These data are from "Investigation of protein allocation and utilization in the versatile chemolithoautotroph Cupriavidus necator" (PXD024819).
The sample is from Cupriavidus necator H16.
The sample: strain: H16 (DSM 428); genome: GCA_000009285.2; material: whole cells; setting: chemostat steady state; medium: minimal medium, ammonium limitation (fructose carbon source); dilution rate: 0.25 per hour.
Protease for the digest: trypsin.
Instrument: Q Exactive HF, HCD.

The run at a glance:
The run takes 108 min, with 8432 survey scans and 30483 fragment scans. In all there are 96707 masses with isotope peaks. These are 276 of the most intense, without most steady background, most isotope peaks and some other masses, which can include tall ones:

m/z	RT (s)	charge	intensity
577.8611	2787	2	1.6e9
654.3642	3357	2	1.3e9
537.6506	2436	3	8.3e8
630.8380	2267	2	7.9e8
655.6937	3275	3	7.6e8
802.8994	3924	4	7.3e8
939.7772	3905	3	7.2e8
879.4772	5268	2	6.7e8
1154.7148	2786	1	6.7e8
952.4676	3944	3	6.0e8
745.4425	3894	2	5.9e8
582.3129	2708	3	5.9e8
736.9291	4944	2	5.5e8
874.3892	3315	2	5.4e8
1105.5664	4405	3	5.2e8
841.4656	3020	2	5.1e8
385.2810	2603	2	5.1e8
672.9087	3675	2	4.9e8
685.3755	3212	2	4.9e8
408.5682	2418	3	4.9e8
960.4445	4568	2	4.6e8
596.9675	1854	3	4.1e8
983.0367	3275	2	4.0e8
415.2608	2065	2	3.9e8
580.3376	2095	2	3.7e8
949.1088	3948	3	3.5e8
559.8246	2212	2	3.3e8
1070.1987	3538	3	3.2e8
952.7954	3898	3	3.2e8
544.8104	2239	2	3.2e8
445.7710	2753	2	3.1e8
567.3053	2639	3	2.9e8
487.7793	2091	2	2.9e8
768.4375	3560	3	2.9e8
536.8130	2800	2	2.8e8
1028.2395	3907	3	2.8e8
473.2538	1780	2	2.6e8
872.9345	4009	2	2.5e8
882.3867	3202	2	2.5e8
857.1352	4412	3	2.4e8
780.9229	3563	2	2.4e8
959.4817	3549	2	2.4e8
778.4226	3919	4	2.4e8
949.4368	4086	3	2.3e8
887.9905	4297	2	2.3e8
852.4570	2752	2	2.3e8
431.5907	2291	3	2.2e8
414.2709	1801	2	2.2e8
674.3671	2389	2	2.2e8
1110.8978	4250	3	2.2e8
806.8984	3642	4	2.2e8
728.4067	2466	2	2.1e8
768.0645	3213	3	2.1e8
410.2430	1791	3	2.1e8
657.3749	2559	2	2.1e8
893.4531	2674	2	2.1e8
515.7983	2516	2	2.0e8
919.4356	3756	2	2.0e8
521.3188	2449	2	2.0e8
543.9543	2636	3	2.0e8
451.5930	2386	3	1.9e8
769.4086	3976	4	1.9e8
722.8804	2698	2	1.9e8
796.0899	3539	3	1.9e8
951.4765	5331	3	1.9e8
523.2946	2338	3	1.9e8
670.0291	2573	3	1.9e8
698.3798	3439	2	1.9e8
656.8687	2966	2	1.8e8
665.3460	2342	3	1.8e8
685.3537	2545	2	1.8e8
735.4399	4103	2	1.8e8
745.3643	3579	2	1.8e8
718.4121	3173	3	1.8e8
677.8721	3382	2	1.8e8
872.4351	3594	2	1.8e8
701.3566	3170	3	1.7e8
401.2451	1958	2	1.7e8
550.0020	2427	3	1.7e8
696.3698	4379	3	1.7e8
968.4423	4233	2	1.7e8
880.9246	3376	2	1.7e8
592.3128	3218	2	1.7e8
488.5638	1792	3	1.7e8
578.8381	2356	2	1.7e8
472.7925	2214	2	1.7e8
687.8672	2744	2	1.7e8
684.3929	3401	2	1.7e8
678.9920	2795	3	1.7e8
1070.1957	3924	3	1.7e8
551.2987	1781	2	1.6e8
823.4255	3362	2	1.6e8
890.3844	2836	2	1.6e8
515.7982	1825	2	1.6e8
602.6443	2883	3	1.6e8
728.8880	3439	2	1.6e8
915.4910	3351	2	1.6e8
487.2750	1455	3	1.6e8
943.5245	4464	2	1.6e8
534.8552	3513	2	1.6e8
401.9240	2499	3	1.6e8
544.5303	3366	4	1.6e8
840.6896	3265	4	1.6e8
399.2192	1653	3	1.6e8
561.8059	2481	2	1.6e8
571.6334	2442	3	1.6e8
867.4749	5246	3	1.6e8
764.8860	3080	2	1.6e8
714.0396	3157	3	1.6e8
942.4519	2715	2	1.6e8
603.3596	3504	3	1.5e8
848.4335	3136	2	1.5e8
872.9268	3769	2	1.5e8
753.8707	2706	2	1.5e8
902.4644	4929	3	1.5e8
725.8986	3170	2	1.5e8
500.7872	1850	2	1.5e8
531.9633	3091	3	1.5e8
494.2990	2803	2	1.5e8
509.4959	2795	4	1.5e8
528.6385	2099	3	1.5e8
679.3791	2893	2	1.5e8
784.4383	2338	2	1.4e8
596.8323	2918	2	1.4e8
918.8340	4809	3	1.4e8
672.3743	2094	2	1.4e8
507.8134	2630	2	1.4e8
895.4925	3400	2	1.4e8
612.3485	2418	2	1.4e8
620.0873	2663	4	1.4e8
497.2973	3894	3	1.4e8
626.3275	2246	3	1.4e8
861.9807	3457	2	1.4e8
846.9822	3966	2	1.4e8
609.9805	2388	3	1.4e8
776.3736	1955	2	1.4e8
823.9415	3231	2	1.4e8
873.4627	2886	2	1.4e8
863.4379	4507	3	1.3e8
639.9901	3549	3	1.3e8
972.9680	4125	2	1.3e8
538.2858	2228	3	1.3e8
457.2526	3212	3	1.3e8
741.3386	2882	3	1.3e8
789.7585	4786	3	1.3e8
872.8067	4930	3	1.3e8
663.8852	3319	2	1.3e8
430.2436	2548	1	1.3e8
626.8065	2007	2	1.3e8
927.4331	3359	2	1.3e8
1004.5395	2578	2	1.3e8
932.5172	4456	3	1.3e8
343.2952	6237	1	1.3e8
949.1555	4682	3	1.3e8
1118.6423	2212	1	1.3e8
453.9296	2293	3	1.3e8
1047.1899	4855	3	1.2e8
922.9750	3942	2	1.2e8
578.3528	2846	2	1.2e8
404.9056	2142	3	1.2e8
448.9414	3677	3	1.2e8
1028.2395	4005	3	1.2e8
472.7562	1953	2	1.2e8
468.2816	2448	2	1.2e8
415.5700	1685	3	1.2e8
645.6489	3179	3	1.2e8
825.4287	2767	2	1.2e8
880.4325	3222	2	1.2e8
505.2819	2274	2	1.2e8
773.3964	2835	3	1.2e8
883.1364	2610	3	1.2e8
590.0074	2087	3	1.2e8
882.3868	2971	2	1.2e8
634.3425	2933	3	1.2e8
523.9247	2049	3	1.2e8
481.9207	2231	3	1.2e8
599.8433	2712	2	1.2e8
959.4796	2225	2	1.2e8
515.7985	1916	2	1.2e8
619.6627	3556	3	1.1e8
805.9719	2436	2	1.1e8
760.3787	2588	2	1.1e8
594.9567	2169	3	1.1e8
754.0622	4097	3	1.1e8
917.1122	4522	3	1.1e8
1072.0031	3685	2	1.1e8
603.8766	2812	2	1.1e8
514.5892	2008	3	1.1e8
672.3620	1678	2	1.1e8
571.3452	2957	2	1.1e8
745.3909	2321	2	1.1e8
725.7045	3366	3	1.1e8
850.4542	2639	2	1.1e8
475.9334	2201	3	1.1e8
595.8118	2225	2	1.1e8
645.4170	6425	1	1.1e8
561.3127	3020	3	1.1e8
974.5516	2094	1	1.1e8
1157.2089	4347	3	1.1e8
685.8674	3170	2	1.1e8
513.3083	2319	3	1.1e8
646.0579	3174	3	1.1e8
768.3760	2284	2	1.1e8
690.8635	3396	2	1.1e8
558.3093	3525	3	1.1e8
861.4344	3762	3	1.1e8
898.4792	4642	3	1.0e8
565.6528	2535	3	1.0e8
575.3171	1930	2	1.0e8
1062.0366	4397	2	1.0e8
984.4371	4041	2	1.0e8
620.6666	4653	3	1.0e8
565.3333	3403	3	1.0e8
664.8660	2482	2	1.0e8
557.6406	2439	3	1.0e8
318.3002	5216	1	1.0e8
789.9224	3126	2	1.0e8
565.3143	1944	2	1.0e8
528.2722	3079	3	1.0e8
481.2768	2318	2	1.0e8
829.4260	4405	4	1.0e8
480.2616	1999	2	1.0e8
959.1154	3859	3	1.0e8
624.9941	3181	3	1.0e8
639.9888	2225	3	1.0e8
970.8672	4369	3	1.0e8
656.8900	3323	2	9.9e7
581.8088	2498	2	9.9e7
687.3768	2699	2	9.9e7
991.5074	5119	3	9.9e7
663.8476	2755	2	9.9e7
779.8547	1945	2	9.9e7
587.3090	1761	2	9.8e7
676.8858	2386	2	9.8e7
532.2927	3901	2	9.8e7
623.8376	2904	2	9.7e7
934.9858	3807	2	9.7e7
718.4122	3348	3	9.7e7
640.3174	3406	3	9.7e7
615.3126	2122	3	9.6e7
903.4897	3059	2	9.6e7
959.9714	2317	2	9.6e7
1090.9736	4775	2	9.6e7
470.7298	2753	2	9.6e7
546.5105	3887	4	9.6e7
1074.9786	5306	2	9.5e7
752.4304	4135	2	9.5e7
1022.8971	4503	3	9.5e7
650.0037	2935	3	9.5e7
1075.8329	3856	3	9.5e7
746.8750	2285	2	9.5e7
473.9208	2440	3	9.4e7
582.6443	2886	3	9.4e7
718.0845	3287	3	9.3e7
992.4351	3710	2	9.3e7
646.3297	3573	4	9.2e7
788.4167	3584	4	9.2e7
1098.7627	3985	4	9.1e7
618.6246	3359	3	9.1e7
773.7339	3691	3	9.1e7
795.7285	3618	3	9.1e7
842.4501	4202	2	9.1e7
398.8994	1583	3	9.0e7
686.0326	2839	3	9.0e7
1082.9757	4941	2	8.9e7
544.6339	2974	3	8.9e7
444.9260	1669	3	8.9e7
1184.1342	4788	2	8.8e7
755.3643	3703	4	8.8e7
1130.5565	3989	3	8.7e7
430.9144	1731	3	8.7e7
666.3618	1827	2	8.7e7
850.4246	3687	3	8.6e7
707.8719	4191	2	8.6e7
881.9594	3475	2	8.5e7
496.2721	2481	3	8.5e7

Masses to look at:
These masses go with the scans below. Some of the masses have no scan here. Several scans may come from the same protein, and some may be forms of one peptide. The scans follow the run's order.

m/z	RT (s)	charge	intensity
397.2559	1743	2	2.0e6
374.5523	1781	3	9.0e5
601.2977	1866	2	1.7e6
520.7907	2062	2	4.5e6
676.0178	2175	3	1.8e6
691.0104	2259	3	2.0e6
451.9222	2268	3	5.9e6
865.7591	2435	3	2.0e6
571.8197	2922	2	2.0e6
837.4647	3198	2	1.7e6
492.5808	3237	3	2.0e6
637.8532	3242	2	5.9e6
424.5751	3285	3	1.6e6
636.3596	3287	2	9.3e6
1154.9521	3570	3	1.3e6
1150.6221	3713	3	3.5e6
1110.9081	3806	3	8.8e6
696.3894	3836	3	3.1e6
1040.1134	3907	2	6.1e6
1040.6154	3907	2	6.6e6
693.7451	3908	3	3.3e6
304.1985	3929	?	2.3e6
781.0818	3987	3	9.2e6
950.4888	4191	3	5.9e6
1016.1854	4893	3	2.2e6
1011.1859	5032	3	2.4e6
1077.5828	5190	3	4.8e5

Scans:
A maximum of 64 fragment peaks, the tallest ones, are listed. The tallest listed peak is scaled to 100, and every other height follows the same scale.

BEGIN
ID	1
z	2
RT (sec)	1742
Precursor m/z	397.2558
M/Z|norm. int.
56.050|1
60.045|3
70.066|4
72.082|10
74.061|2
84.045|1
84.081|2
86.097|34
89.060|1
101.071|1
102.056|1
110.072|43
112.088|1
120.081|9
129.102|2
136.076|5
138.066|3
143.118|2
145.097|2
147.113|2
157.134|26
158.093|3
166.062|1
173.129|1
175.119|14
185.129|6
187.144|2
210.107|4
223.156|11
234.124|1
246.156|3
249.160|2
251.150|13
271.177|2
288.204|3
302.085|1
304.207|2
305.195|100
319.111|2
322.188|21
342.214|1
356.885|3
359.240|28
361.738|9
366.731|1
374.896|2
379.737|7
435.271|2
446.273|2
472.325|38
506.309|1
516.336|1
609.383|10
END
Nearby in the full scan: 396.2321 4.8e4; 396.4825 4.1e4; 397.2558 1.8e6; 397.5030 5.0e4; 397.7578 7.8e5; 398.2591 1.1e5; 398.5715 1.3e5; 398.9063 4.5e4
What it could be:
1) HALIALR [0.85]
From: Uncharacterized ABC transporter ATP-binding protein TM_0352 (CNECB9_1950016, A0A1K0IBY2)
Fragment matches:
  86.097 immonium L/I
  110.072 immonium H
  112.088 immonium R-NH3
  157.134 int AL-CO
  158.093 y1-NH3
  175.119 y1
  185.129 int AL
  271.177 y2-NH3
  288.204 y2
  322.188 b3
  342.214 y3-NH3
  359.240 y3
  435.271 b4
  472.325 y4
  506.309 b5

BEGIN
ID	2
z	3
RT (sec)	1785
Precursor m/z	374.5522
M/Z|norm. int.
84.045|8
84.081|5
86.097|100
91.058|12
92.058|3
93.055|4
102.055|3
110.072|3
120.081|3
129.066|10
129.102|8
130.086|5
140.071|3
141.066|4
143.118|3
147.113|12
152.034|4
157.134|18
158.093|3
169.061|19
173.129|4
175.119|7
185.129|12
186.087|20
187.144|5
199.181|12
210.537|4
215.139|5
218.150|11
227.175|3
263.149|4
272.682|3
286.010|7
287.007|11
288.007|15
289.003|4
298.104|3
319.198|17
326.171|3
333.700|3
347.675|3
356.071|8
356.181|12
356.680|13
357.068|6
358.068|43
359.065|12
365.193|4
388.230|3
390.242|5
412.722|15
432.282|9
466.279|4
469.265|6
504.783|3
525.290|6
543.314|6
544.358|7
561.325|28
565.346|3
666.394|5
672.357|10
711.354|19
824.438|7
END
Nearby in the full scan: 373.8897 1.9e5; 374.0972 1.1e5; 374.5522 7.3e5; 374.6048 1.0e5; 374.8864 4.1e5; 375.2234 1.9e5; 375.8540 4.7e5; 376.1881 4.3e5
What it could be:
1) LALLGEHNVR [0.99]
From: UDP-N-acetylmuramoyl-tripeptide--D-alanyl-D-alanine ligase (murF, Q0K6M0)
Fragment matches:
  84.045 immonium E-H2O
  86.097 immonium L/I
  102.055 immonium E
  110.072 immonium H
  157.134 a2
  158.093 y1-NH3
  175.119 y1
  185.129 b2
  263.149 y4^2+
  356.181 y6^2+
  388.230 y3
  412.722 y7^2+
  469.265 y8^2+
  504.783 y9^2+
  525.290 y4
  561.325 parent^2+
  711.354 y6
  824.438 y7

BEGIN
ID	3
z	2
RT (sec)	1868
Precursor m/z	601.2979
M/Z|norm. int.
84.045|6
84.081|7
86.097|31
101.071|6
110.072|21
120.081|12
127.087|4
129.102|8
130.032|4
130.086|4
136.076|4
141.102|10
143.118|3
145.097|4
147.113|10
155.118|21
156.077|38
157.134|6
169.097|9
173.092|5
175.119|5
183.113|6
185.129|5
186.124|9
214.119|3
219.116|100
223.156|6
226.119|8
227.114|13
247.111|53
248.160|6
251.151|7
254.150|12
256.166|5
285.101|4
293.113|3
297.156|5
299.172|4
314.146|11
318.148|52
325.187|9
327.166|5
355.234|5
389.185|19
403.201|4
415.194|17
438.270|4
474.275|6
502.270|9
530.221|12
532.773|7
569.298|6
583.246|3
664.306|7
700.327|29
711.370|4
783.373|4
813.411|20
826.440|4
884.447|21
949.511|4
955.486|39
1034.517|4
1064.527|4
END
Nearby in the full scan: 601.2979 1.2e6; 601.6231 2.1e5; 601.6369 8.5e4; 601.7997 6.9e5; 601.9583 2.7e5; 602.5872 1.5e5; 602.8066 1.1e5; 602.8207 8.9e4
What it could be:
1) M(ox)VAALVADTSAH [0.99]
From: UDP-N-acetylmuramoyl-tripeptide--D-alanyl-D-alanine ligase (murF, Q0K6M0)
Fragment matches:
  86.097 immonium L/I
  110.072 immonium H
  156.077 y1
  157.134 int AL-CO
  183.113 b2-CH4SO
  185.129 int AL
  219.116 a2
  227.114 y2
  247.111 b2
  254.150 b3-CH4SO
  256.166 int AAL
  314.146 y3
  318.148 b3
  325.187 b4-CH4SO
  355.234 int VAAL
  389.185 b4
  415.194 y4
  438.270 b5-CH4SO
  474.275 a5
  502.270 b5
  530.221 y5
  569.298 parent-CH4SO^2+
  583.246 y6-H2O
  700.327 y7
  813.411 y8
  884.447 y9
  955.486 y10

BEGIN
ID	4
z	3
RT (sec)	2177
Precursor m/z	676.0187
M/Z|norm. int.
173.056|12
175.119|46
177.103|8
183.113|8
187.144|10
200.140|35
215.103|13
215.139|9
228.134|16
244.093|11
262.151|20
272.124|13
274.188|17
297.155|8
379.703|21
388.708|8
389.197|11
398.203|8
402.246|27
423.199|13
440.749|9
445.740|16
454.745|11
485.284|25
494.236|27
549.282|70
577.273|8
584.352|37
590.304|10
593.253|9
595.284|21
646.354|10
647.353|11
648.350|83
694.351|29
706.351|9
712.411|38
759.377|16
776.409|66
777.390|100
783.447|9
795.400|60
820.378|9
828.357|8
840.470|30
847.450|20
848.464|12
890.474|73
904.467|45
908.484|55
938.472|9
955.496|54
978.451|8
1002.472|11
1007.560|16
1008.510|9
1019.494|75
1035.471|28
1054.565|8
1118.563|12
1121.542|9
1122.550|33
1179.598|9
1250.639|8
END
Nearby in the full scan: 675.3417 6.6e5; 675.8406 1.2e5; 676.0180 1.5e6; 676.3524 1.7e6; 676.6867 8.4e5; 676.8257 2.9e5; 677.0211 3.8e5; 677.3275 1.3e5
What it could be:
1) ADVHATVTLVDGAQVM(ox)QVR [0.99]
From: UDP-N-acetylmuramoyl-tripeptide--D-alanyl-D-alanine ligase (murF, Q0K6M0)
Fragment matches:
  173.056 int DG
  175.119 y1
  187.144 int TL-CO
  200.140 int QV-CO
  215.103 int DV
  215.139 int TL
  228.134 int QV
  244.093 int DGA
  272.124 int VDG
  274.188 y2
  388.708 y6^2+
  389.197 b8-H2O^2+
  398.203 b8^2+
  402.246 y3
  423.199 b4
  445.740 b9-H2O^2+
  454.745 b9^2+
  485.284 y4-CH4SO
  494.236 b5
  549.282 y4
  577.273 b6-H2O
  584.352 y5-CH4SO
  590.304 b12^2+
  595.284 b6
  648.350 y5
  694.351 b7
  712.411 y6-CH4SO
  759.377 y6-NH3
  776.409 y6
  777.390 b8-H2O
  783.447 y7-CH4SO
  795.400 b8
  840.470 y8-CH4SO
  847.450 y7
  890.474 b9-H2O
  904.467 y8
  908.484 b9
  955.496 y9-CH4SO
  1002.472 y9-NH3
  1007.560 b10
  1019.494 y9
  1054.565 y10-CH4SO
  1118.563 y10
  1179.598 b12
  1250.639 b13

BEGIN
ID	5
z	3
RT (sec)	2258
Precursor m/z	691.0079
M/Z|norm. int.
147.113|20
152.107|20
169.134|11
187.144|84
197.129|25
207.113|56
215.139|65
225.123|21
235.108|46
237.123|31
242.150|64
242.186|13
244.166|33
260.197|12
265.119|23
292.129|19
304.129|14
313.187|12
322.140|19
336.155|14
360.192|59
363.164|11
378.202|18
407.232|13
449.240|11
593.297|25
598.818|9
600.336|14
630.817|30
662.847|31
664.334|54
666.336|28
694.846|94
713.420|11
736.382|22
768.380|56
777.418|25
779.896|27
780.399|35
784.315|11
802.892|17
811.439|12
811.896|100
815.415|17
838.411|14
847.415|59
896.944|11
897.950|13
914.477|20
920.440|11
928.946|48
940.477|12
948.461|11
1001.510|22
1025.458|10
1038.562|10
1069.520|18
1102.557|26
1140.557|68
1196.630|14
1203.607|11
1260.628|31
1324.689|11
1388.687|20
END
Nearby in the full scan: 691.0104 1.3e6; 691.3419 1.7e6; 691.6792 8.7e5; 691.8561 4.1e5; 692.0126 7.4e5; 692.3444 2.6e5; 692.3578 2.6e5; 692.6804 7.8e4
What it could be:
1) LTYASFGAGTTSHIAGEM(ox)LK [0.99]
From: Probable extra-cytoplasmic solute receptor (H16_B0983, Q0K2K0)
Fragment matches:
  147.113 y1
  187.144 a2
  197.129 b2-H2O
  207.113 int YA-CO
  215.139 b2
  235.108 int YA
  237.123 int TY-CO
  242.150 int IAG
  242.186 y2-H2O
  260.197 y2
  265.119 int TY
  292.129 int SFG
  304.129 int YAS-H2O
  322.140 int YAS
  336.155 int TYA
  360.192 b3-H2O
  363.164 int ASFG
  378.202 b3
  407.232 y3
  449.240 b4
  593.297 y5
  598.818 y12-CH4SO^2+
  600.336 y6-CH4SO
  630.817 y12^2+
  662.847 y14-CH4SO^2+
  664.334 y6
  666.336 y13^2+
  694.846 y14^2+
  713.420 y7-CH4SO
  768.380 b16^2+
  777.418 y7
  779.896 y16-CH4SO^2+
  780.399 y16-CH4SO^2+ M+1
  802.892 y16-H2O^2+
  811.896 y16^2+
  815.415 y17-CH4SO^2+
  838.411 y17-H2O^2+
  847.415 y17^2+
  896.944 y18-CH4SO^2+
  914.477 y8
  920.440 y18-NH3^2+
  928.946 y18^2+
  1001.510 y9
  1038.562 y10-CH4SO
  1102.557 y10
  1196.630 y12-CH4SO
  1203.607 y11
  1260.628 y12
  1324.689 y14-CH4SO
  1388.687 y14

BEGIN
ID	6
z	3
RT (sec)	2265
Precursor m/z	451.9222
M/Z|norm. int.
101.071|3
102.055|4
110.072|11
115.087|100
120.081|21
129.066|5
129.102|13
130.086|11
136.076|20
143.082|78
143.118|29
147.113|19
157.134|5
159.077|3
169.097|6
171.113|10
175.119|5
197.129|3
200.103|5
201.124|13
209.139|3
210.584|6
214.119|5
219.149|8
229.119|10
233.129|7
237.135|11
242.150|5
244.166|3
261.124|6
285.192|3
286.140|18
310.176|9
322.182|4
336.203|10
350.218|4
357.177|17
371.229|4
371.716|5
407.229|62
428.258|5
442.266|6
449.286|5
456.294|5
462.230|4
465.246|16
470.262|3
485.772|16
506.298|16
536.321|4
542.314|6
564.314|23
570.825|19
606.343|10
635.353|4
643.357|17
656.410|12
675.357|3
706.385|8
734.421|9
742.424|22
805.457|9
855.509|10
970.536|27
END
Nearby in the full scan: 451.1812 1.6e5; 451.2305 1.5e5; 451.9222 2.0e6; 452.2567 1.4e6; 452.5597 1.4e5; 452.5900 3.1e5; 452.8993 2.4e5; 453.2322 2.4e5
What it could be:
1) AAAGIDIVHVPYK [0.99]
From: Probable extra-cytoplasmic solute receptor (H16_B0983, Q0K2K0)
Fragment matches:
  101.071 int AG-CO
  110.072 immonium H
  115.087 a2
  129.066 int AG
  129.102 y1-H2O
  130.086 y1-NH3
  136.076 immonium Y
  143.082 b2
  143.118 int GI-CO
  147.113 y1
  171.113 int GI
  197.129 int VP
  200.103 int AAG
  201.124 int ID-CO
  209.139 int VH-CO
  214.119 b3
  229.119 int ID
  233.129 int PY-CO
  237.135 int VH
  242.150 int AGI
  261.124 int PY
  286.140 int GID
  310.176 y2
  322.182 y5^2+
  336.203 int VHV
  350.218 int IVH
  357.177 int AGID
  371.716 y6^2+
  407.229 y3
  428.258 y7^2+
  449.286 int IVHV
  465.246 int DIVH
  485.772 y8^2+
  506.298 y4
  542.314 y9^2+
  570.825 y10^2+
  606.343 y11^2+
  643.357 y5
  742.424 y6
  855.509 y7
  970.536 y8

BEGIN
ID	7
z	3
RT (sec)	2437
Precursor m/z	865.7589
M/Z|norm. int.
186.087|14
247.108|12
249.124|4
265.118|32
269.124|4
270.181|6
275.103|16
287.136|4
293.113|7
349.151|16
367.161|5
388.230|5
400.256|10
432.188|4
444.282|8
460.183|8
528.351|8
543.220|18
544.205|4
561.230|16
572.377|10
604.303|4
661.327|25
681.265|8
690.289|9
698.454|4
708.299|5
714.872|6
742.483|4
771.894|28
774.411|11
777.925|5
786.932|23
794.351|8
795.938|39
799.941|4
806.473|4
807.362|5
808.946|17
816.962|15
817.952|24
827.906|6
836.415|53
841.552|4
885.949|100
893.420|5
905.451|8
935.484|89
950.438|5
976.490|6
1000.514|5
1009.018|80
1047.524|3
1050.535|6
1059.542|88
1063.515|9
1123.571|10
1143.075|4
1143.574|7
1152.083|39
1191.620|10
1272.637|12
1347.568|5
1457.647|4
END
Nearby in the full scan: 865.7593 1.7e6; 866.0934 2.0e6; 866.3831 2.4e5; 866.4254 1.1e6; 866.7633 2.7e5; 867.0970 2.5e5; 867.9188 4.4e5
What it could be:
1) EYGQTFVVENRPGAAAMIGSEAAAR [0.99]
From: Probable extra-cytoplasmic solute receptor (H16_B0983, Q0K2K0)
Fragment matches:
  186.087 int GQ
  249.124 int TF
  265.118 a2
  269.124 int GQT-H2O
  275.103 b2-H2O
  287.136 int GQT
  293.113 b2
  349.151 int YGQ
  388.230 y4
  460.183 b4-H2O
  561.230 b5-H2O
  604.303 y6
  661.327 y7
  708.299 b6-H2O
  714.872 y15^2+
  771.894 y16^2+
  774.411 y8
  807.362 b7-H2O
  827.906 y17-NH3^2+
  836.415 y17^2+
  885.949 y18^2+
  905.451 y9
  935.484 y19^2+
  976.490 y10
  1000.514 y20-NH3^2+
  1009.018 y20^2+
  1047.524 y11
  1050.535 y21-H2O^2+
  1059.542 y21^2+
  1123.571 y22^2+
  1143.075 y23-H2O^2+
  1143.574 y23-NH3^2+
  1152.083 y23^2+
  1272.637 y14

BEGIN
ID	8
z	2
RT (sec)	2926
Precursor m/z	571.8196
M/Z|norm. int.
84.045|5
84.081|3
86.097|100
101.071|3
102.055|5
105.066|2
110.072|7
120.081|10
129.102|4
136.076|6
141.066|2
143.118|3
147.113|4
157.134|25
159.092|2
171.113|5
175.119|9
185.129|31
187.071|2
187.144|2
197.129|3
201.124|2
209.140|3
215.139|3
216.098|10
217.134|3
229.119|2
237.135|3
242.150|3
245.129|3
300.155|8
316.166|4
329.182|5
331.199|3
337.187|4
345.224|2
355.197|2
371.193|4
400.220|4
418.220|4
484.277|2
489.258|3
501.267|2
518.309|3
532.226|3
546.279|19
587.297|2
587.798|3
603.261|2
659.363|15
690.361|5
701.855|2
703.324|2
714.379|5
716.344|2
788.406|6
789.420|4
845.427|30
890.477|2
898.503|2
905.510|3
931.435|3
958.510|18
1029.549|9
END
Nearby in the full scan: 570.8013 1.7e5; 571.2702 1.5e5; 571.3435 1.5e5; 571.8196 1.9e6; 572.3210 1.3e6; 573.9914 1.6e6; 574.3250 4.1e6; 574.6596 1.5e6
What it could be:
1) IALGELGAGWR [0.50]
2) LALGELGAGWR [0.50]
From: UDP-N-acetylmuramoyl-tripeptide--D-alanyl-D-alanine ligase (murF, Q0K6M0)
Fragment matches, assuming the first:
  84.045 immonium E-H2O
  86.097 immonium L/I
  102.055 immonium E
  143.118 int LG-CO
  157.134 a2
  159.092 immonium W
  171.113 int LG
  175.119 y1
  185.129 b2
  187.071 int GE
  242.150 int ALG
  300.155 int LGE
  371.193 int ALGE
  418.220 y3
  484.277 b5
  489.258 y4
  546.279 y5
  659.363 y6
  788.406 y7
  845.427 y8
  958.510 y9
  1029.549 y10

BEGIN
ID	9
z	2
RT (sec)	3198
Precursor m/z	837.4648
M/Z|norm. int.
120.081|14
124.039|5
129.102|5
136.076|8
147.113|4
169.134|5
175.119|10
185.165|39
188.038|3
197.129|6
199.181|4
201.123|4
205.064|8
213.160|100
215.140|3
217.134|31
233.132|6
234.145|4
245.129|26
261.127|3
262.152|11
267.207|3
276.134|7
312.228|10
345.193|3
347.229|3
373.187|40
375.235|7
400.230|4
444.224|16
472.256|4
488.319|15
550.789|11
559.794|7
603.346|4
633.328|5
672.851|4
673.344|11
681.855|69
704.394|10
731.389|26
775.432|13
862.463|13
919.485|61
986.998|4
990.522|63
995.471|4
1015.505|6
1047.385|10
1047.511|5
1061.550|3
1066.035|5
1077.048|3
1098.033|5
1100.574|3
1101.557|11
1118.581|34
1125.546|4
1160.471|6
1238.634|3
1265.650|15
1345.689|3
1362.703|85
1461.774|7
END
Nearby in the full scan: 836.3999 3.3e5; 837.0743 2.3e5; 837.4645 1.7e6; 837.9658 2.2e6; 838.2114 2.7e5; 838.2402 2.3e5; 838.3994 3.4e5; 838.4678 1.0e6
What it could be:
1) IVVPFQAGSATDLISR [0.99]
From: Probable extra-cytoplasmic solute receptor (H16_B0983, Q0K2K0)
Fragment matches:
  120.081 immonium F
  169.134 int VP-CO
  175.119 y1
  185.165 a2
  197.129 int VP
  201.123 int IS
  213.160 b2
  217.134 int PF-CO
  245.129 int PF
  262.152 y2
  276.134 int FQ
  312.228 b3
  373.187 int PFQ
  375.235 y3
  444.224 int PFQA
  472.256 int VPFQ
  488.319 y4
  550.789 y11-H2O^2+
  559.794 y11^2+
  603.346 y5
  633.328 y12^2+
  672.851 y13-H2O^2+
  673.344 y13-NH3^2+
  681.855 y13^2+
  704.394 y6
  731.389 y14^2+
  775.432 y7
  862.463 y8
  919.485 y9
  990.522 y10
  1100.574 y11-H2O
  1101.557 y11-NH3
  1118.581 y11
  1265.650 y12
  1362.703 y13
  1461.774 y14

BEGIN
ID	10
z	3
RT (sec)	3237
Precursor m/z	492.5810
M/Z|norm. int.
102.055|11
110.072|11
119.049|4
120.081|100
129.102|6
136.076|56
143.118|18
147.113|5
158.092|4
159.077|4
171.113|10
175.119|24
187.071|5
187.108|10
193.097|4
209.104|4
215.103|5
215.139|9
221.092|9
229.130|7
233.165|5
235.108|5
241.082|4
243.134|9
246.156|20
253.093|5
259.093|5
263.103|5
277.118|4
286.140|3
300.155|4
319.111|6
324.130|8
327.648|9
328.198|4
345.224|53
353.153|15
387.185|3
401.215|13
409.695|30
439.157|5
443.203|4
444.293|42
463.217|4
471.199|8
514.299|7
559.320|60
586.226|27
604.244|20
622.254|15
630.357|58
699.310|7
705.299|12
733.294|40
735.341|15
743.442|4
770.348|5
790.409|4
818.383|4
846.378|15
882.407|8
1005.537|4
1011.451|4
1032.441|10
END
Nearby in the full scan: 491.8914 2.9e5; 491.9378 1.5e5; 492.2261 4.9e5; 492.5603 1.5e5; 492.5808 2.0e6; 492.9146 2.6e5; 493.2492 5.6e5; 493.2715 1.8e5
What it could be:
1) FDAHDFIADVVAR [0.99]
From: UDP-N-acetylmuramoyl-tripeptide--D-alanyl-D-alanine ligase (murF, Q0K6M0)
Fragment matches:
  110.072 immonium H
  120.081 immonium F
  143.118 int VA-CO
  158.092 y1-NH3
  159.077 int DA-CO
  171.113 int VA
  175.119 y1
  187.071 int DA
  187.108 int DV-CO
  209.104 int AH
  215.103 int DV
  229.130 y2-NH3
  235.108 a2
  246.156 y2
  253.093 int HD
  263.103 b2
  286.140 int ADV
  300.155 int IAD
  324.130 int DAH
  328.198 y3-NH3
  345.224 y3
  439.157 int DAHD
  443.203 a4
  444.293 y4
  471.199 b4
  559.320 y5
  586.226 b5
  630.357 y6
  705.299 a6
  733.294 b6
  743.442 y7
  818.383 a7
  846.378 b7
  1005.537 y9
  1032.441 b9

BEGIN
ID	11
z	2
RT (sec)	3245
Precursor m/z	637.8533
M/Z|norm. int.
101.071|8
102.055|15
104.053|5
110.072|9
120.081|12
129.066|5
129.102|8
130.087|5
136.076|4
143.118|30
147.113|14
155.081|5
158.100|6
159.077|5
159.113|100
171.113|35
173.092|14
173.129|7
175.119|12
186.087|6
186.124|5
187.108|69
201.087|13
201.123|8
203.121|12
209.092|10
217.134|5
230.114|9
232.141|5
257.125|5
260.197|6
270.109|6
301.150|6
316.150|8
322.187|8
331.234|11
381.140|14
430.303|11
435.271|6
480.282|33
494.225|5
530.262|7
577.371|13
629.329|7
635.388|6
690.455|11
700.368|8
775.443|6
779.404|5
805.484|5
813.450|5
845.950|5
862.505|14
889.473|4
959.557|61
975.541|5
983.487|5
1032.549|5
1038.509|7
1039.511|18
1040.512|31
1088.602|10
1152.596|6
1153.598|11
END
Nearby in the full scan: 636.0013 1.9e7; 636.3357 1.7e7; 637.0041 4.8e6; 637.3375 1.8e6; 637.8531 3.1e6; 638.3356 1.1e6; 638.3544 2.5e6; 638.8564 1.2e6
What it could be:
1) SVEPGDLFVALK [0.99]
From: UDP-N-acetylmuramoyl-tripeptide--D-alanyl-D-alanine ligase (murF, Q0K6M0)
Fragment matches:
  102.055 immonium E
  120.081 immonium F
  129.102 y1-H2O
  130.087 y1-NH3
  143.118 int VA-CO
  147.113 y1
  155.081 int PG
  159.113 a2
  171.113 int VA
  187.108 b2
  260.197 y2
  270.109 int PGD
  316.150 b3
  331.234 y3
  430.303 y4
  480.282 y9^2+
  530.262 int PGDLF
  577.371 y5
  629.329 int PGDLFV
  690.455 y6
  805.484 y7
  862.505 y8
  959.557 y9
  1088.602 y10

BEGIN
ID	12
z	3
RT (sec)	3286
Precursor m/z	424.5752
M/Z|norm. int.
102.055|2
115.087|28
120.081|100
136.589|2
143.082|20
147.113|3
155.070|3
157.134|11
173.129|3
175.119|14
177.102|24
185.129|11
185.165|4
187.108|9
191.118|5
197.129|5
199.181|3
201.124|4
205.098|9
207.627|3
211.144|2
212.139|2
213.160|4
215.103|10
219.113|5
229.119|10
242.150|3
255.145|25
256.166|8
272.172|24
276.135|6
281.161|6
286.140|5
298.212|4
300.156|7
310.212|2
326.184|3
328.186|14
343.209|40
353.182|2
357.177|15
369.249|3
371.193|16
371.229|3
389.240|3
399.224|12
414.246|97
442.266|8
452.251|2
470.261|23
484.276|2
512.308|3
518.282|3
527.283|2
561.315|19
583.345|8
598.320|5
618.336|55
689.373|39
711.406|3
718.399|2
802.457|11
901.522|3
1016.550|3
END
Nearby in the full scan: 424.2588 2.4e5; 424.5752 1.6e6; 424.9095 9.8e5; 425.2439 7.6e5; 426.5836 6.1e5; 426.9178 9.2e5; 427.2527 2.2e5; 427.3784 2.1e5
What it could be:
1) AAIDVLAGFAAPR [0.99]
From: UDP-N-acetylmuramoyl-tripeptide--D-alanyl-D-alanine ligase (murF, Q0K6M0)
Fragment matches:
  115.087 a2
  120.081 immonium F
  136.589 y2^2+
  143.082 b2
  157.134 int AI-CO
  175.119 y1
  177.102 int GF-CO
  185.129 int AI
  185.165 int VL-CO
  187.108 int DV-CO
  191.118 int FA-CO
  201.124 int ID-CO
  205.098 int GF
  207.627 y4^2+
  213.160 int VL
  215.103 int DV
  219.113 int FA
  229.119 int ID
  242.150 int LAG
  255.145 y2-NH3
  256.166 b3
  272.172 y2
  276.135 int AGF
  281.161 y5^2+
  300.156 int AID
  326.184 y3-NH3
  328.186 int IDV
  343.209 y3
  353.182 b4-H2O
  371.193 b4
  399.224 int AIDV
  414.246 y4
  442.266 a5
  452.251 b5-H2O
  470.261 b5
  561.315 y5
  583.345 b6
  618.336 y6
  689.373 y7
  711.406 b8
  802.457 y8
  901.522 y9
  1016.550 y10

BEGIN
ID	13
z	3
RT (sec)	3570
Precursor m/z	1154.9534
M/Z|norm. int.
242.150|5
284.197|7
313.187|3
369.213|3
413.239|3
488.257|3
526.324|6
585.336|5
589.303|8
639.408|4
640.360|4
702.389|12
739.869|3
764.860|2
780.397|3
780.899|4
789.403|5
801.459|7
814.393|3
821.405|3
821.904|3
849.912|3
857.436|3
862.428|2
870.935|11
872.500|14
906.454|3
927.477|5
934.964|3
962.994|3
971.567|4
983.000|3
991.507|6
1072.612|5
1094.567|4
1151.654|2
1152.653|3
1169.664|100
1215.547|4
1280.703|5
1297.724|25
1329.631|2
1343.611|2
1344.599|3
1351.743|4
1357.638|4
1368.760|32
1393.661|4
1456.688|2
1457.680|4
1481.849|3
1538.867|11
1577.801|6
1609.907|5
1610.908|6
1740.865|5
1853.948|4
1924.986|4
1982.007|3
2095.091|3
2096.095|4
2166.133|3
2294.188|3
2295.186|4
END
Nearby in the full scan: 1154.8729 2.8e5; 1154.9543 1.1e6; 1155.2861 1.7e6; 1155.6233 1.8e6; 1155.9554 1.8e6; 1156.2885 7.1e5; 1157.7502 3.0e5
What it could be:
1) LAVLELGM(ox)NHPGETVYLAGIAQPTVAVITNAQR [0.98]
From: UDP-N-acetylmuramoyl-tripeptide--D-alanyl-D-alanine ligase (murF, Q0K6M0)
Fragment matches:
  242.150 int LAG
  284.197 b3
  313.187 int IAQ
  369.213 int PTVA
  413.239 int AVLE
  488.257 y4
  526.324 b5
  585.336 y11^2+
  589.303 y5
  639.408 b6
  640.360 y12-H2O^2+
  702.389 y6
  739.869 b14^2+
  780.397 b15-H2O^2+
  780.899 b15-H2O^2+ M+1
  789.403 b15^2+
  801.459 y7
  862.428 b16-NH3^2+
  870.935 b16^2+
  872.500 y8
  927.477 b17^2+
  962.994 b18^2+
  971.567 y9
  983.000 b19-NH3^2+
  991.507 b19^2+
  1072.612 y10
  1094.567 b10
  1151.654 y11-H2O
  1152.653 y11-H2O M+1
  1169.664 y11
  1280.703 y12-NH3
  1297.724 y12
  1351.743 y13-NH3
  1368.760 y13
  1481.849 y14
  1538.867 y15
  1577.801 b15
  1609.907 y16
  1610.908 y16 M+1
  1740.865 b16
  1853.948 b17
  1924.986 b18
  1982.007 b19
  2095.091 b20
  2096.095 b20 M+1
  2166.133 b21
  2294.188 b22
  2295.186 b22 M+1

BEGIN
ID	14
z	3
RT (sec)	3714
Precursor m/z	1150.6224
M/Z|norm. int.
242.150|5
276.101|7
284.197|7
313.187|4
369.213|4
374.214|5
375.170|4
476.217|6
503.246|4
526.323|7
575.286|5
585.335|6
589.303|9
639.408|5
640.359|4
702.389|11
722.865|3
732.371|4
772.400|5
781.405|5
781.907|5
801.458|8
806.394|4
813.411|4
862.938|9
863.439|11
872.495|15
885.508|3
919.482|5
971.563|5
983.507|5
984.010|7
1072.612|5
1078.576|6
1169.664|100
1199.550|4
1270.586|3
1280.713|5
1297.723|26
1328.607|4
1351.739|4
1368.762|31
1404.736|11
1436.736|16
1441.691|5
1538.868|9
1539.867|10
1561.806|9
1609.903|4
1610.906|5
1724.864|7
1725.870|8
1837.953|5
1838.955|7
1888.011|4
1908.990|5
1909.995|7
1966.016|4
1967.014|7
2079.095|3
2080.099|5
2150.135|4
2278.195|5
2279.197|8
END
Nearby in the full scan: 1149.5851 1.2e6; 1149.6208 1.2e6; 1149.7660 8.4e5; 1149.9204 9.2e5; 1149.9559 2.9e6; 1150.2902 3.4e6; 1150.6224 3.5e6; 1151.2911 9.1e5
What it could be:
1) LAVLELGMNHPGETVYLAGIAQPTVAVITNAQR picked at isotope +3 [0.99]
From: UDP-N-acetylmuramoyl-tripeptide--D-alanyl-D-alanine ligase (murF, Q0K6M0)
Fragment matches:
  242.150 int LAG
  284.197 b3
  313.187 int IAQ
  369.213 int PTVA
  374.214 y3
  526.323 b5
  585.335 y11^2+
  589.303 y5
  639.408 b6
  640.359 y12-H2O^2+
  702.389 y6
  722.865 b14-H2O^2+
  772.400 b15-H2O^2+
  781.405 b15^2+
  781.907 b15^2+ M+1
  801.458 y7
  862.938 b16^2+
  863.439 b16^2+ M+1
  872.495 y8
  919.482 b17^2+
  971.563 y9
  983.507 b19^2+
  984.010 b19^2+ M+1
  1072.612 y10
  1078.576 b10
  1169.664 y11
  1297.723 y12
  1351.739 y13-NH3
  1368.762 y13
  1404.736 y27^2+
  1538.868 y15
  1539.867 y15 M+1
  1561.806 b15
  1609.903 y16
  1610.906 y16 M+1
  1724.864 b16
  1725.870 b16 M+1
  1837.953 b17
  1838.955 b17 M+1
  1908.990 b18
  1909.995 b18 M+1
  1966.016 b19
  1967.014 b19 M+1
  2079.095 b20
  2080.099 b20 M+1
  2150.135 b21
  2278.195 b22
  2279.197 b22 M+1

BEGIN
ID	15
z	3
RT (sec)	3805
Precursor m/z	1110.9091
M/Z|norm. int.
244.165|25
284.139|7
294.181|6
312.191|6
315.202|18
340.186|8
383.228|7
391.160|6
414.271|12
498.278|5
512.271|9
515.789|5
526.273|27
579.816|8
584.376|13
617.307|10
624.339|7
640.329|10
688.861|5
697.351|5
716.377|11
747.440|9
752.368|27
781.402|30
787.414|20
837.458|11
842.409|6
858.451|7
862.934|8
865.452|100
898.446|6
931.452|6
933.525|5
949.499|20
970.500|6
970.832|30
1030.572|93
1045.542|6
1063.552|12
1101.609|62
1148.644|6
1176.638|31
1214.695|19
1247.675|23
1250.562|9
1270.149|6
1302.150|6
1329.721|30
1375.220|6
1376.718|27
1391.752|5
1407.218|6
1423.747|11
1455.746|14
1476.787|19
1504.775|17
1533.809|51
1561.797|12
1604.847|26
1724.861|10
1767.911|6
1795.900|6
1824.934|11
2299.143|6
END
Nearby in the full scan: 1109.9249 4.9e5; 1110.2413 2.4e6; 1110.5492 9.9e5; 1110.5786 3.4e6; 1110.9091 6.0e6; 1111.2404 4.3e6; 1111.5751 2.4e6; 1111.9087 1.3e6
What it could be:
1) RSPNAPEIPTIAEQGYAGFDIAPWYGIVAPK picked at isotope +2 [0.99]
From: Probable extra-cytoplasmic solute receptor (H16_B0983, Q0K2K0)
Fragment matches:
  244.165 y2
  284.139 int PW
  294.181 int IPT-H2O
  312.191 int IPT
  315.202 y3
  340.186 int PEI
  383.228 int PTIA
  391.160 int AGFD
  414.271 y4
  498.278 a5
  512.271 int PTIAE
  515.789 y9^2+
  526.273 b5
  579.816 b11-H2O^2+
  584.376 y6
  617.307 int PWYGI
  624.339 b12^2+
  640.329 int PTIAEQ
  688.861 b13^2+
  716.377 int PWYGIV
  747.440 y7
  752.368 b7
  781.402 b15^2+
  837.458 a8
  862.934 b16^2+
  865.452 b8
  898.446 b17^2+
  933.525 y8
  1030.572 y9
  1045.542 b10-H2O
  1063.552 b10
  1101.609 y10
  1148.644 a11
  1176.638 b11
  1214.695 y11
  1247.675 b12
  1329.721 y12
  1376.718 b13
  1476.787 y13
  1504.775 b14
  1533.809 y14
  1561.797 b15
  1604.847 y15
  1724.861 b16
  1767.911 y16
  1795.900 b17
  1824.934 y17
  2299.143 b22

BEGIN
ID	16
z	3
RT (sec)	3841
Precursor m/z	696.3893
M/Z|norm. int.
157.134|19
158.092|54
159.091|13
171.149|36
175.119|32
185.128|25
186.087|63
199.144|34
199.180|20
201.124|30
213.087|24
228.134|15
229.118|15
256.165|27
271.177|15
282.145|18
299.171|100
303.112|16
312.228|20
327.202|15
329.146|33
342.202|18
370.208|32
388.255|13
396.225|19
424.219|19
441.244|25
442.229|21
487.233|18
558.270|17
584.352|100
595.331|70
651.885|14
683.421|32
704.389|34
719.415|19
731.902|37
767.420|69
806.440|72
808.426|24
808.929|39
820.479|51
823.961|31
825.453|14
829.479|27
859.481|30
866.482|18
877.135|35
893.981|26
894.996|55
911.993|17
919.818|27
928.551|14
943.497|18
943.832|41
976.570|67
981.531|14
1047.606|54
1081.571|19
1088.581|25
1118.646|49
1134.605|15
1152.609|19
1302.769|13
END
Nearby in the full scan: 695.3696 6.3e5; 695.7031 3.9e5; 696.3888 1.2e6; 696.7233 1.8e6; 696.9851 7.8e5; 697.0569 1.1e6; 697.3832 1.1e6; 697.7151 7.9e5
What it could be:
1) NALAAIAC(cam)ALAAGVHVPAIQR [0.99]
From: UDP-N-acetylmuramoyl-tripeptide--D-alanyl-D-alanine ligase (murF, Q0K6M0)
Fragment matches:
  157.134 int AL-CO
  158.092 a2
  175.119 y1
  185.128 int AL
  186.087 b2
  228.134 int AGV
  256.165 int ALA
  271.177 a3
  282.145 b3-NH3
  299.171 b3
  303.112 int AC(cam)A
  327.202 int ALAA
  370.208 b4
  424.219 b5-NH3
  441.244 b5
  584.352 y5
  651.885 y13^2+
  683.421 y6
  731.902 y14^2+
  767.420 y15^2+
  820.479 y7
  823.961 y16^2+
  859.481 y17^2+
  894.996 y18^2+
  976.570 y9
  1047.606 y10
  1118.646 y11
  1302.769 y13

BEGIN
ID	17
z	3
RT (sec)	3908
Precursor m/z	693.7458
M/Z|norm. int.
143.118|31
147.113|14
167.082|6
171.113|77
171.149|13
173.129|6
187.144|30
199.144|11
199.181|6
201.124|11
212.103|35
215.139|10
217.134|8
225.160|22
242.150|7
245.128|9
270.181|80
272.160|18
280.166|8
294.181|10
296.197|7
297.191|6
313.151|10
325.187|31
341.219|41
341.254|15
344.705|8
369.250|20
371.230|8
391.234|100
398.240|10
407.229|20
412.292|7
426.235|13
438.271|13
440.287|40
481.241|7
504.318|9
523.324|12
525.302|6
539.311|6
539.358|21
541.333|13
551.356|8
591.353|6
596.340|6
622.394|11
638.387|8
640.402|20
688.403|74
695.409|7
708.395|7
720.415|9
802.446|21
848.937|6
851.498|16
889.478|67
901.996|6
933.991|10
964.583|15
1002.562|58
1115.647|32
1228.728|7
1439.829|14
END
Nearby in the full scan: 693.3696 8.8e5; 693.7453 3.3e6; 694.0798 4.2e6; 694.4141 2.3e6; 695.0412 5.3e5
What it could be:
1) VAVVAVTPNILLSNPSLPFK [0.99]
From: Probable extra-cytoplasmic solute receptor (H16_B0983, Q0K2K0)
Fragment matches:
  143.118 a2
  147.113 y1
  171.113 b2
  171.149 int VV-CO
  173.129 int VT-CO
  199.144 int VV
  201.124 int VT
  212.103 int PN
  217.134 int PF-CO
  245.128 int PF
  270.181 b3
  272.160 int AVT
  294.181 y2
  313.151 int TPN
  325.187 int PNI
  341.219 int NIL
  341.254 a4
  344.705 y6^2+
  369.250 b4
  371.230 int VAVT
  391.234 y3
  412.292 a5
  426.235 int TPNI
  438.271 int PNIL
  440.287 b5
  504.318 y4
  539.358 b6
  551.356 int PNILL
  591.353 y5
  622.394 b7-H2O
  638.387 int PNILLS
  640.402 b7
  688.403 y6
  720.415 y13^2+
  802.446 y7
  851.498 b9
  889.478 y8
  964.583 b10
  1002.562 y9
  1115.647 y10
  1228.728 y11
  1439.829 y13

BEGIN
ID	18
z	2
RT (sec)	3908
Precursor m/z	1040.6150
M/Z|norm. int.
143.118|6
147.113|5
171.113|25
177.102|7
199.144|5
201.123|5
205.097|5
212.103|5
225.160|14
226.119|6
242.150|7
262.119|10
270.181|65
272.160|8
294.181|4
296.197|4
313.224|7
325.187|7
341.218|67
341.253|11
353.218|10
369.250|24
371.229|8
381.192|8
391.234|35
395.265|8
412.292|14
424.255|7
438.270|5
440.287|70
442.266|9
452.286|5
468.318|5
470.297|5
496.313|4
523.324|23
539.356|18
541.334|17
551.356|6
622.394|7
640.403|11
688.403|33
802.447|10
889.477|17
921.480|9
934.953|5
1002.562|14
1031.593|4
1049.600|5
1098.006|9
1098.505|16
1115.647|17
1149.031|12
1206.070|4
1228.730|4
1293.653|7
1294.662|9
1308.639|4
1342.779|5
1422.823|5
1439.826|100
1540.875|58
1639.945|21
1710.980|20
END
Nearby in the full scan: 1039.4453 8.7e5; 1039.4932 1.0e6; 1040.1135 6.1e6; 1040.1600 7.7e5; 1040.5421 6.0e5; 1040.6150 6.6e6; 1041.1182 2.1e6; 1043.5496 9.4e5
What it could be:
1) VAVVAVTPNILLSNPSLPFK picked at isotope +1 [0.99]
From: Probable extra-cytoplasmic solute receptor (H16_B0983, Q0K2K0)
Fragment matches:
  143.118 a2
  147.113 y1
  171.113 b2
  199.144 int VV
  201.123 int VT
  212.103 int PN
  270.181 b3
  272.160 int AVT
  294.181 y2
  325.187 int PNI
  341.218 int NIL
  341.253 a4
  369.250 b4
  371.229 int VAVT
  391.234 y3
  412.292 a5
  438.270 int PNIL
  440.287 b5
  539.356 b6
  551.356 int PNILL
  622.394 b7-H2O
  640.403 b7
  688.403 y6
  802.447 y7
  889.477 y8
  1002.562 y9
  1031.593 parent-NH3^2+
  1115.647 y10
  1228.730 y11
  1342.779 y12
  1439.826 y13
  1540.875 y14
  1639.945 y15
  1710.980 y16

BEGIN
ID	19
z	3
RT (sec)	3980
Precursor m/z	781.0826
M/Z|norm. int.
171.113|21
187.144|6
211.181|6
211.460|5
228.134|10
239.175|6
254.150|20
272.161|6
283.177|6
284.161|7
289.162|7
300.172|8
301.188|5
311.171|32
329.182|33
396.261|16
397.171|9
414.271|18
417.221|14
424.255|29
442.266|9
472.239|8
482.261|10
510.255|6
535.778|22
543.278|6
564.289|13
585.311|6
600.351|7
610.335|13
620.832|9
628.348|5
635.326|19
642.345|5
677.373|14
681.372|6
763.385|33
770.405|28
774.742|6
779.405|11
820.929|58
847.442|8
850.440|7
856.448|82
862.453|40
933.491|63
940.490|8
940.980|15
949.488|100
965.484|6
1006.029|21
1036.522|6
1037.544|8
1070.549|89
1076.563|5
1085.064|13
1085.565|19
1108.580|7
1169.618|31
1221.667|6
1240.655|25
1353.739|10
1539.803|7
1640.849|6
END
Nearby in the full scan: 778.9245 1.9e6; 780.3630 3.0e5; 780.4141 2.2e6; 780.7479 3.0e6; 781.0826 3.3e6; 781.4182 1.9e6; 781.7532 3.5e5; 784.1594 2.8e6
What it could be:
1) GIGTLWATGELAVHAVQAFGAGGR picked at isotope +2 [0.99]
From: UDP-N-acetylmuramoyl-tripeptide--D-alanyl-D-alanine ligase (murF, Q0K6M0)
Fragment matches:
  171.113 b2
  228.134 b3
  254.150 int IGT-H2O
  272.161 int IGT
  289.162 y3
  300.172 int LW
  301.188 a4
  311.171 b4-H2O
  329.182 b4
  414.271 a5
  417.221 y5
  424.255 b5-H2O
  442.266 b5
  535.778 y11^2+
  564.289 y6
  585.311 y12^2+
  600.351 a6
  610.335 b6-H2O
  620.832 y13^2+
  628.348 b6
  635.326 y7
  677.373 y14^2+
  681.372 b7-H2O
  763.385 y8
  770.405 y16^2+
  774.742 parent-NH3^3+
  820.929 y17^2+
  847.442 y18-H2O^2+
  856.448 y18^2+
  862.453 y9
  933.491 y10
  940.490 y19-H2O^2+
  940.980 y19-NH3^2+
  949.488 y19^2+
  1006.029 y20^2+
  1070.549 y11
  1085.064 y22^2+
  1085.565 y22^2+ M+1
  1169.618 y12
  1240.655 y13
  1353.739 y14
  1539.803 y16
  1640.849 y17

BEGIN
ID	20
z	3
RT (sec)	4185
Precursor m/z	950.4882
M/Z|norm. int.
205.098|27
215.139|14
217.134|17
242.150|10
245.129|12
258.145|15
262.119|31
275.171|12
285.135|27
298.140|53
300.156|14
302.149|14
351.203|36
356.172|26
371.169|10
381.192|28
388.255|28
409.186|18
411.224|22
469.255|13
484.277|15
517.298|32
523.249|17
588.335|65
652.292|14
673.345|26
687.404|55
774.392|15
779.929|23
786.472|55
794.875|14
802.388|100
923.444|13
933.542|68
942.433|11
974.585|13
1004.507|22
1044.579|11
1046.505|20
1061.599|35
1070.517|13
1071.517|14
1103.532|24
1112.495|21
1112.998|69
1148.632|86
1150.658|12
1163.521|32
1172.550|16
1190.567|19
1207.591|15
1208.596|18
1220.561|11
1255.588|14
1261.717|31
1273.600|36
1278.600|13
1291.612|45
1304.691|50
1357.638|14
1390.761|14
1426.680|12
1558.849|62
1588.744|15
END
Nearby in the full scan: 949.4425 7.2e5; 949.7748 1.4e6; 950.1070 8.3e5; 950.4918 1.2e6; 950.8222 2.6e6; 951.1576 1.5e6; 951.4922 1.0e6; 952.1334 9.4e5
What it could be:
1) FHALGFEPFGSTPAELSQFVVAELQK [0.99]
From: Probable extra-cytoplasmic solute receptor (H16_A2597, Q0K8J2)
Fragment matches:
  205.098 int GF
  217.134 int PF-CO
  242.150 int LQ
  245.129 int PF
  258.145 y2-NH3
  275.171 y2
  285.135 b2
  298.140 int PAE
  300.156 int VAE
  302.149 int PFG
  356.172 b3
  388.255 y3
  411.224 int PAEL
  469.255 b4
  517.298 y4
  588.335 y5
  673.345 b6
  687.404 y6
  774.392 a7
  779.929 y14^2+
  786.472 y7
  794.875 b15^2+
  802.388 b7
  933.542 y8
  1044.579 y9-NH3
  1046.505 b9
  1061.599 y9
  1103.532 b10
  1148.632 y10
  1172.550 b11-H2O
  1190.567 b11
  1261.717 y11
  1273.600 b12-H2O
  1291.612 b12
  1390.761 y12
  1558.849 y14
  1588.744 b15

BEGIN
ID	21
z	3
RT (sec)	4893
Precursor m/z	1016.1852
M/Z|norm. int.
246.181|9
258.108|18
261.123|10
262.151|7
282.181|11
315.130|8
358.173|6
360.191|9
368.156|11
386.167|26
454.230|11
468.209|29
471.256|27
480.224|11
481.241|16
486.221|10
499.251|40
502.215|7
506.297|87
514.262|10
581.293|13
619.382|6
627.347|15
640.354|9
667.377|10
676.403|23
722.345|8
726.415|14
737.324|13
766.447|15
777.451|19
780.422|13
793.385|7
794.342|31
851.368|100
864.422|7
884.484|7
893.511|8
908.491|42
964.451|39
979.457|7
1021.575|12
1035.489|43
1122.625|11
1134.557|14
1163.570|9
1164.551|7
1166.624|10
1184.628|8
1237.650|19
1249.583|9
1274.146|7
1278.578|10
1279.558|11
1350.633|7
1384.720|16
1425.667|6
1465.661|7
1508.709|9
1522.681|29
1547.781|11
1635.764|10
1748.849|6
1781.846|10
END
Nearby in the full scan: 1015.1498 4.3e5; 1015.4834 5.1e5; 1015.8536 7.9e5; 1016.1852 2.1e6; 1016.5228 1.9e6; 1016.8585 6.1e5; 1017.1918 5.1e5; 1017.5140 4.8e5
What it could be:
1) GAGEAIPALLSGQVSM(ox)YFDTIMTGLPYVK picked at isotope +1 [0.99]
From: Probable extra-cytoplasmic solute receptor (H16_B0983, Q0K2K0)
Fragment matches:
  246.181 y2
  258.108 int AGE
  282.181 int AIP
  315.130 b4
  358.173 a5
  360.191 int PYV
  368.156 b5-H2O
  386.167 b5
  471.256 a6
  481.241 b6-H2O
  499.251 b6
  506.297 y4
  619.382 y5
  676.403 y6
  777.451 y7
  780.422 b9
  893.511 b10
  908.491 y8
  1021.575 y9
  1122.625 y10
  1237.650 y11
  1274.146 y23^2+
  1384.720 y12
  1547.781 y13
  1781.846 y15

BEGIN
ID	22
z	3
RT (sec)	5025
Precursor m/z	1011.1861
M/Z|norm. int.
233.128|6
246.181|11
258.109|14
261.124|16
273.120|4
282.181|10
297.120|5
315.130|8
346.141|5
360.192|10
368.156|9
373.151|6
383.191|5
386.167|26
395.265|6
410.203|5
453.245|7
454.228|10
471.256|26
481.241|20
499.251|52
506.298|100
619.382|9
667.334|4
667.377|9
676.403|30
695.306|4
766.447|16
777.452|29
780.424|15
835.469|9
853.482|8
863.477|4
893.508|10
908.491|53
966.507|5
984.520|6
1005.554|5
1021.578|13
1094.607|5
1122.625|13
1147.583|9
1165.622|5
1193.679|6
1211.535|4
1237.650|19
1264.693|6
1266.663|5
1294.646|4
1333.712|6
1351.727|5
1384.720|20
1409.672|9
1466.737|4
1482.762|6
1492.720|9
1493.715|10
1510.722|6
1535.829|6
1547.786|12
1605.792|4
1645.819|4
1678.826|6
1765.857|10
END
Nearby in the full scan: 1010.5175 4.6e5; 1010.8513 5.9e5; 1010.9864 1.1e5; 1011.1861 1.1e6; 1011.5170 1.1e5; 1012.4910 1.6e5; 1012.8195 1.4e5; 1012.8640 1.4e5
What it could be:
1) GAGEAIPALLSGQVSMYFDTIMTGLPYVK picked at isotope +2 [0.99]
From: Probable extra-cytoplasmic solute receptor (H16_B0983, Q0K2K0)
Fragment matches:
  233.128 int PY-CO
  246.181 y2
  258.109 int AGE
  261.124 int PY
  273.120 int SGQ
  282.181 int AIP
  297.120 b4-H2O
  315.130 b4
  360.192 int PYV
  368.156 b5-H2O
  386.167 b5
  395.265 int IPAL
  471.256 a6
  481.241 b6-H2O
  499.251 b6
  506.298 y4
  619.382 y5
  676.403 y6
  777.452 y7
  780.424 b9
  893.508 b10
  908.491 y8
  1021.578 y9
  1122.625 y10
  1165.622 b13
  1237.650 y11
  1264.693 b14
  1333.712 b15-H2O
  1351.727 b15
  1384.720 y12
  1482.762 b16
  1547.786 y13
  1645.819 b17
  1678.826 y14
  1765.857 y15

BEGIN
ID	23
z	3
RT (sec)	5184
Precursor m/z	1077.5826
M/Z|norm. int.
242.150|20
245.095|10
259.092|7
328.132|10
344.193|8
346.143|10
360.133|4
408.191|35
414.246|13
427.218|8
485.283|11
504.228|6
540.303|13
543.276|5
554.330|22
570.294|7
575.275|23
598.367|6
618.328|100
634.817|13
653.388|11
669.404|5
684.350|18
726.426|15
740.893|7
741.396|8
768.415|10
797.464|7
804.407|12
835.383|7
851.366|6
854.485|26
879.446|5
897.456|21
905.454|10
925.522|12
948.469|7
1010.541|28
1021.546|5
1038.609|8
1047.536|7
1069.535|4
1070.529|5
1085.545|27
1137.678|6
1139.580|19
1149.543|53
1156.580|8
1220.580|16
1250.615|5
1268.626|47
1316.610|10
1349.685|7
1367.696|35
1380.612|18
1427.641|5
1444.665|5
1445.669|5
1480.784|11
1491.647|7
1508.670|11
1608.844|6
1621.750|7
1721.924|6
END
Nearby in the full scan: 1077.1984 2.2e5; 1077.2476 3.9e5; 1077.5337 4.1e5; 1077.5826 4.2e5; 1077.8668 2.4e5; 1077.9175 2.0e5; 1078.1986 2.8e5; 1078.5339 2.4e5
What it could be: no peptide assigned

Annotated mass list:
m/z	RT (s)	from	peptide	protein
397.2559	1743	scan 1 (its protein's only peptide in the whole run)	HALIALR	Uncharacterized ABC transporter ATP-binding protein TM_0352 (A0A1K0IBY2) (rests on one peptide)
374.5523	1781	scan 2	LALLGEHNVR	murF
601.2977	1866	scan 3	M(ox)VAALVADTSAH	murF
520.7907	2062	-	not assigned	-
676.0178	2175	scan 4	ADVHATVTLVDGAQVM(ox)QVR	murF
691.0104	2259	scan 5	LTYASFGAGTTSHIAGEM(ox)LK	Probable extra-cytoplasmic solute receptor (Q0K2K0)
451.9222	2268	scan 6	AAAGIDIVHVPYK	Probable extra-cytoplasmic solute receptor (Q0K2K0)
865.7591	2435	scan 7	EYGQTFVVENRPGAAAMIGSEAAAR	Probable extra-cytoplasmic solute receptor (Q0K2K0)
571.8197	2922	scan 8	IALGELGAGWR (I or L uncertain)	murF
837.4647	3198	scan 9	IVVPFQAGSATDLISR	Probable extra-cytoplasmic solute receptor (Q0K2K0)
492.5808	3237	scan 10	FDAHDFIADVVAR	murF
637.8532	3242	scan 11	SVEPGDLFVALK	murF
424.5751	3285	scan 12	AAIDVLAGFAAPR	murF
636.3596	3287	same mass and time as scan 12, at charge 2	AAIDVLAGFAAPR	murF
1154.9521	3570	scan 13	LAVLELGM(ox)NHPGETVYLAGIAQPTVAVITNAQR	murF
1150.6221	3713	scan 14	LAVLELGMNHPGETVYLAGIAQPTVAVITNAQR picked at isotope +3	murF
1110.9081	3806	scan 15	RSPNAPEIPTIAEQGYAGFDIAPWYGIVAPK picked at isotope +2	Probable extra-cytoplasmic solute receptor (Q0K2K0)
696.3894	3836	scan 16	NALAAIAC(cam)ALAAGVHVPAIQR	murF
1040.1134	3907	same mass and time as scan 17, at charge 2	VAVVAVTPNILLSNPSLPFK	Probable extra-cytoplasmic solute receptor (Q0K2K0)
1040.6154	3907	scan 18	VAVVAVTPNILLSNPSLPFK picked at isotope +1	Probable extra-cytoplasmic solute receptor (Q0K2K0)
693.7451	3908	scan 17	VAVVAVTPNILLSNPSLPFK	Probable extra-cytoplasmic solute receptor (Q0K2K0)
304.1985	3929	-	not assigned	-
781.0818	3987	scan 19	GIGTLWATGELAVHAVQAFGAGGR picked at isotope +2	murF
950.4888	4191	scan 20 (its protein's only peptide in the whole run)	FHALGFEPFGSTPAELSQFVVAELQK	Probable extra-cytoplasmic solute receptor (Q0K8J2) (rests on one peptide)
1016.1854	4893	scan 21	GAGEAIPALLSGQVSM(ox)YFDTIMTGLPYVK picked at isotope +1	Probable extra-cytoplasmic solute receptor (Q0K2K0)
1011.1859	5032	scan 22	GAGEAIPALLSGQVSMYFDTIMTGLPYVK picked at isotope +2	Probable extra-cytoplasmic solute receptor (Q0K2K0)
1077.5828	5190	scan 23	not assigned	-

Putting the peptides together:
- Scans 2, 3, 4, 8, 10, 11, 12, 13, 14, 16 and 19: 10 peptides of UDP-N-acetylmuramoyl-tripeptide--D-alanyl-D-alanine ligase (murF, Q0K6M0). These scans cover residues 38-49, 53-65, 90-100, 162-194, 257-275, 285-315, 352-364, 393-416 and 455-466 of its 466 residues.
- Scans 5, 6, 7, 9, 15, 17, 18, 21 and 22: 7 peptides of Probable extra-cytoplasmic solute receptor (H16_B0983, Q0K2K0). These scans cover residues 36-51, 60-84, 120-139, 155-216 and 230-260 of its 325 residues.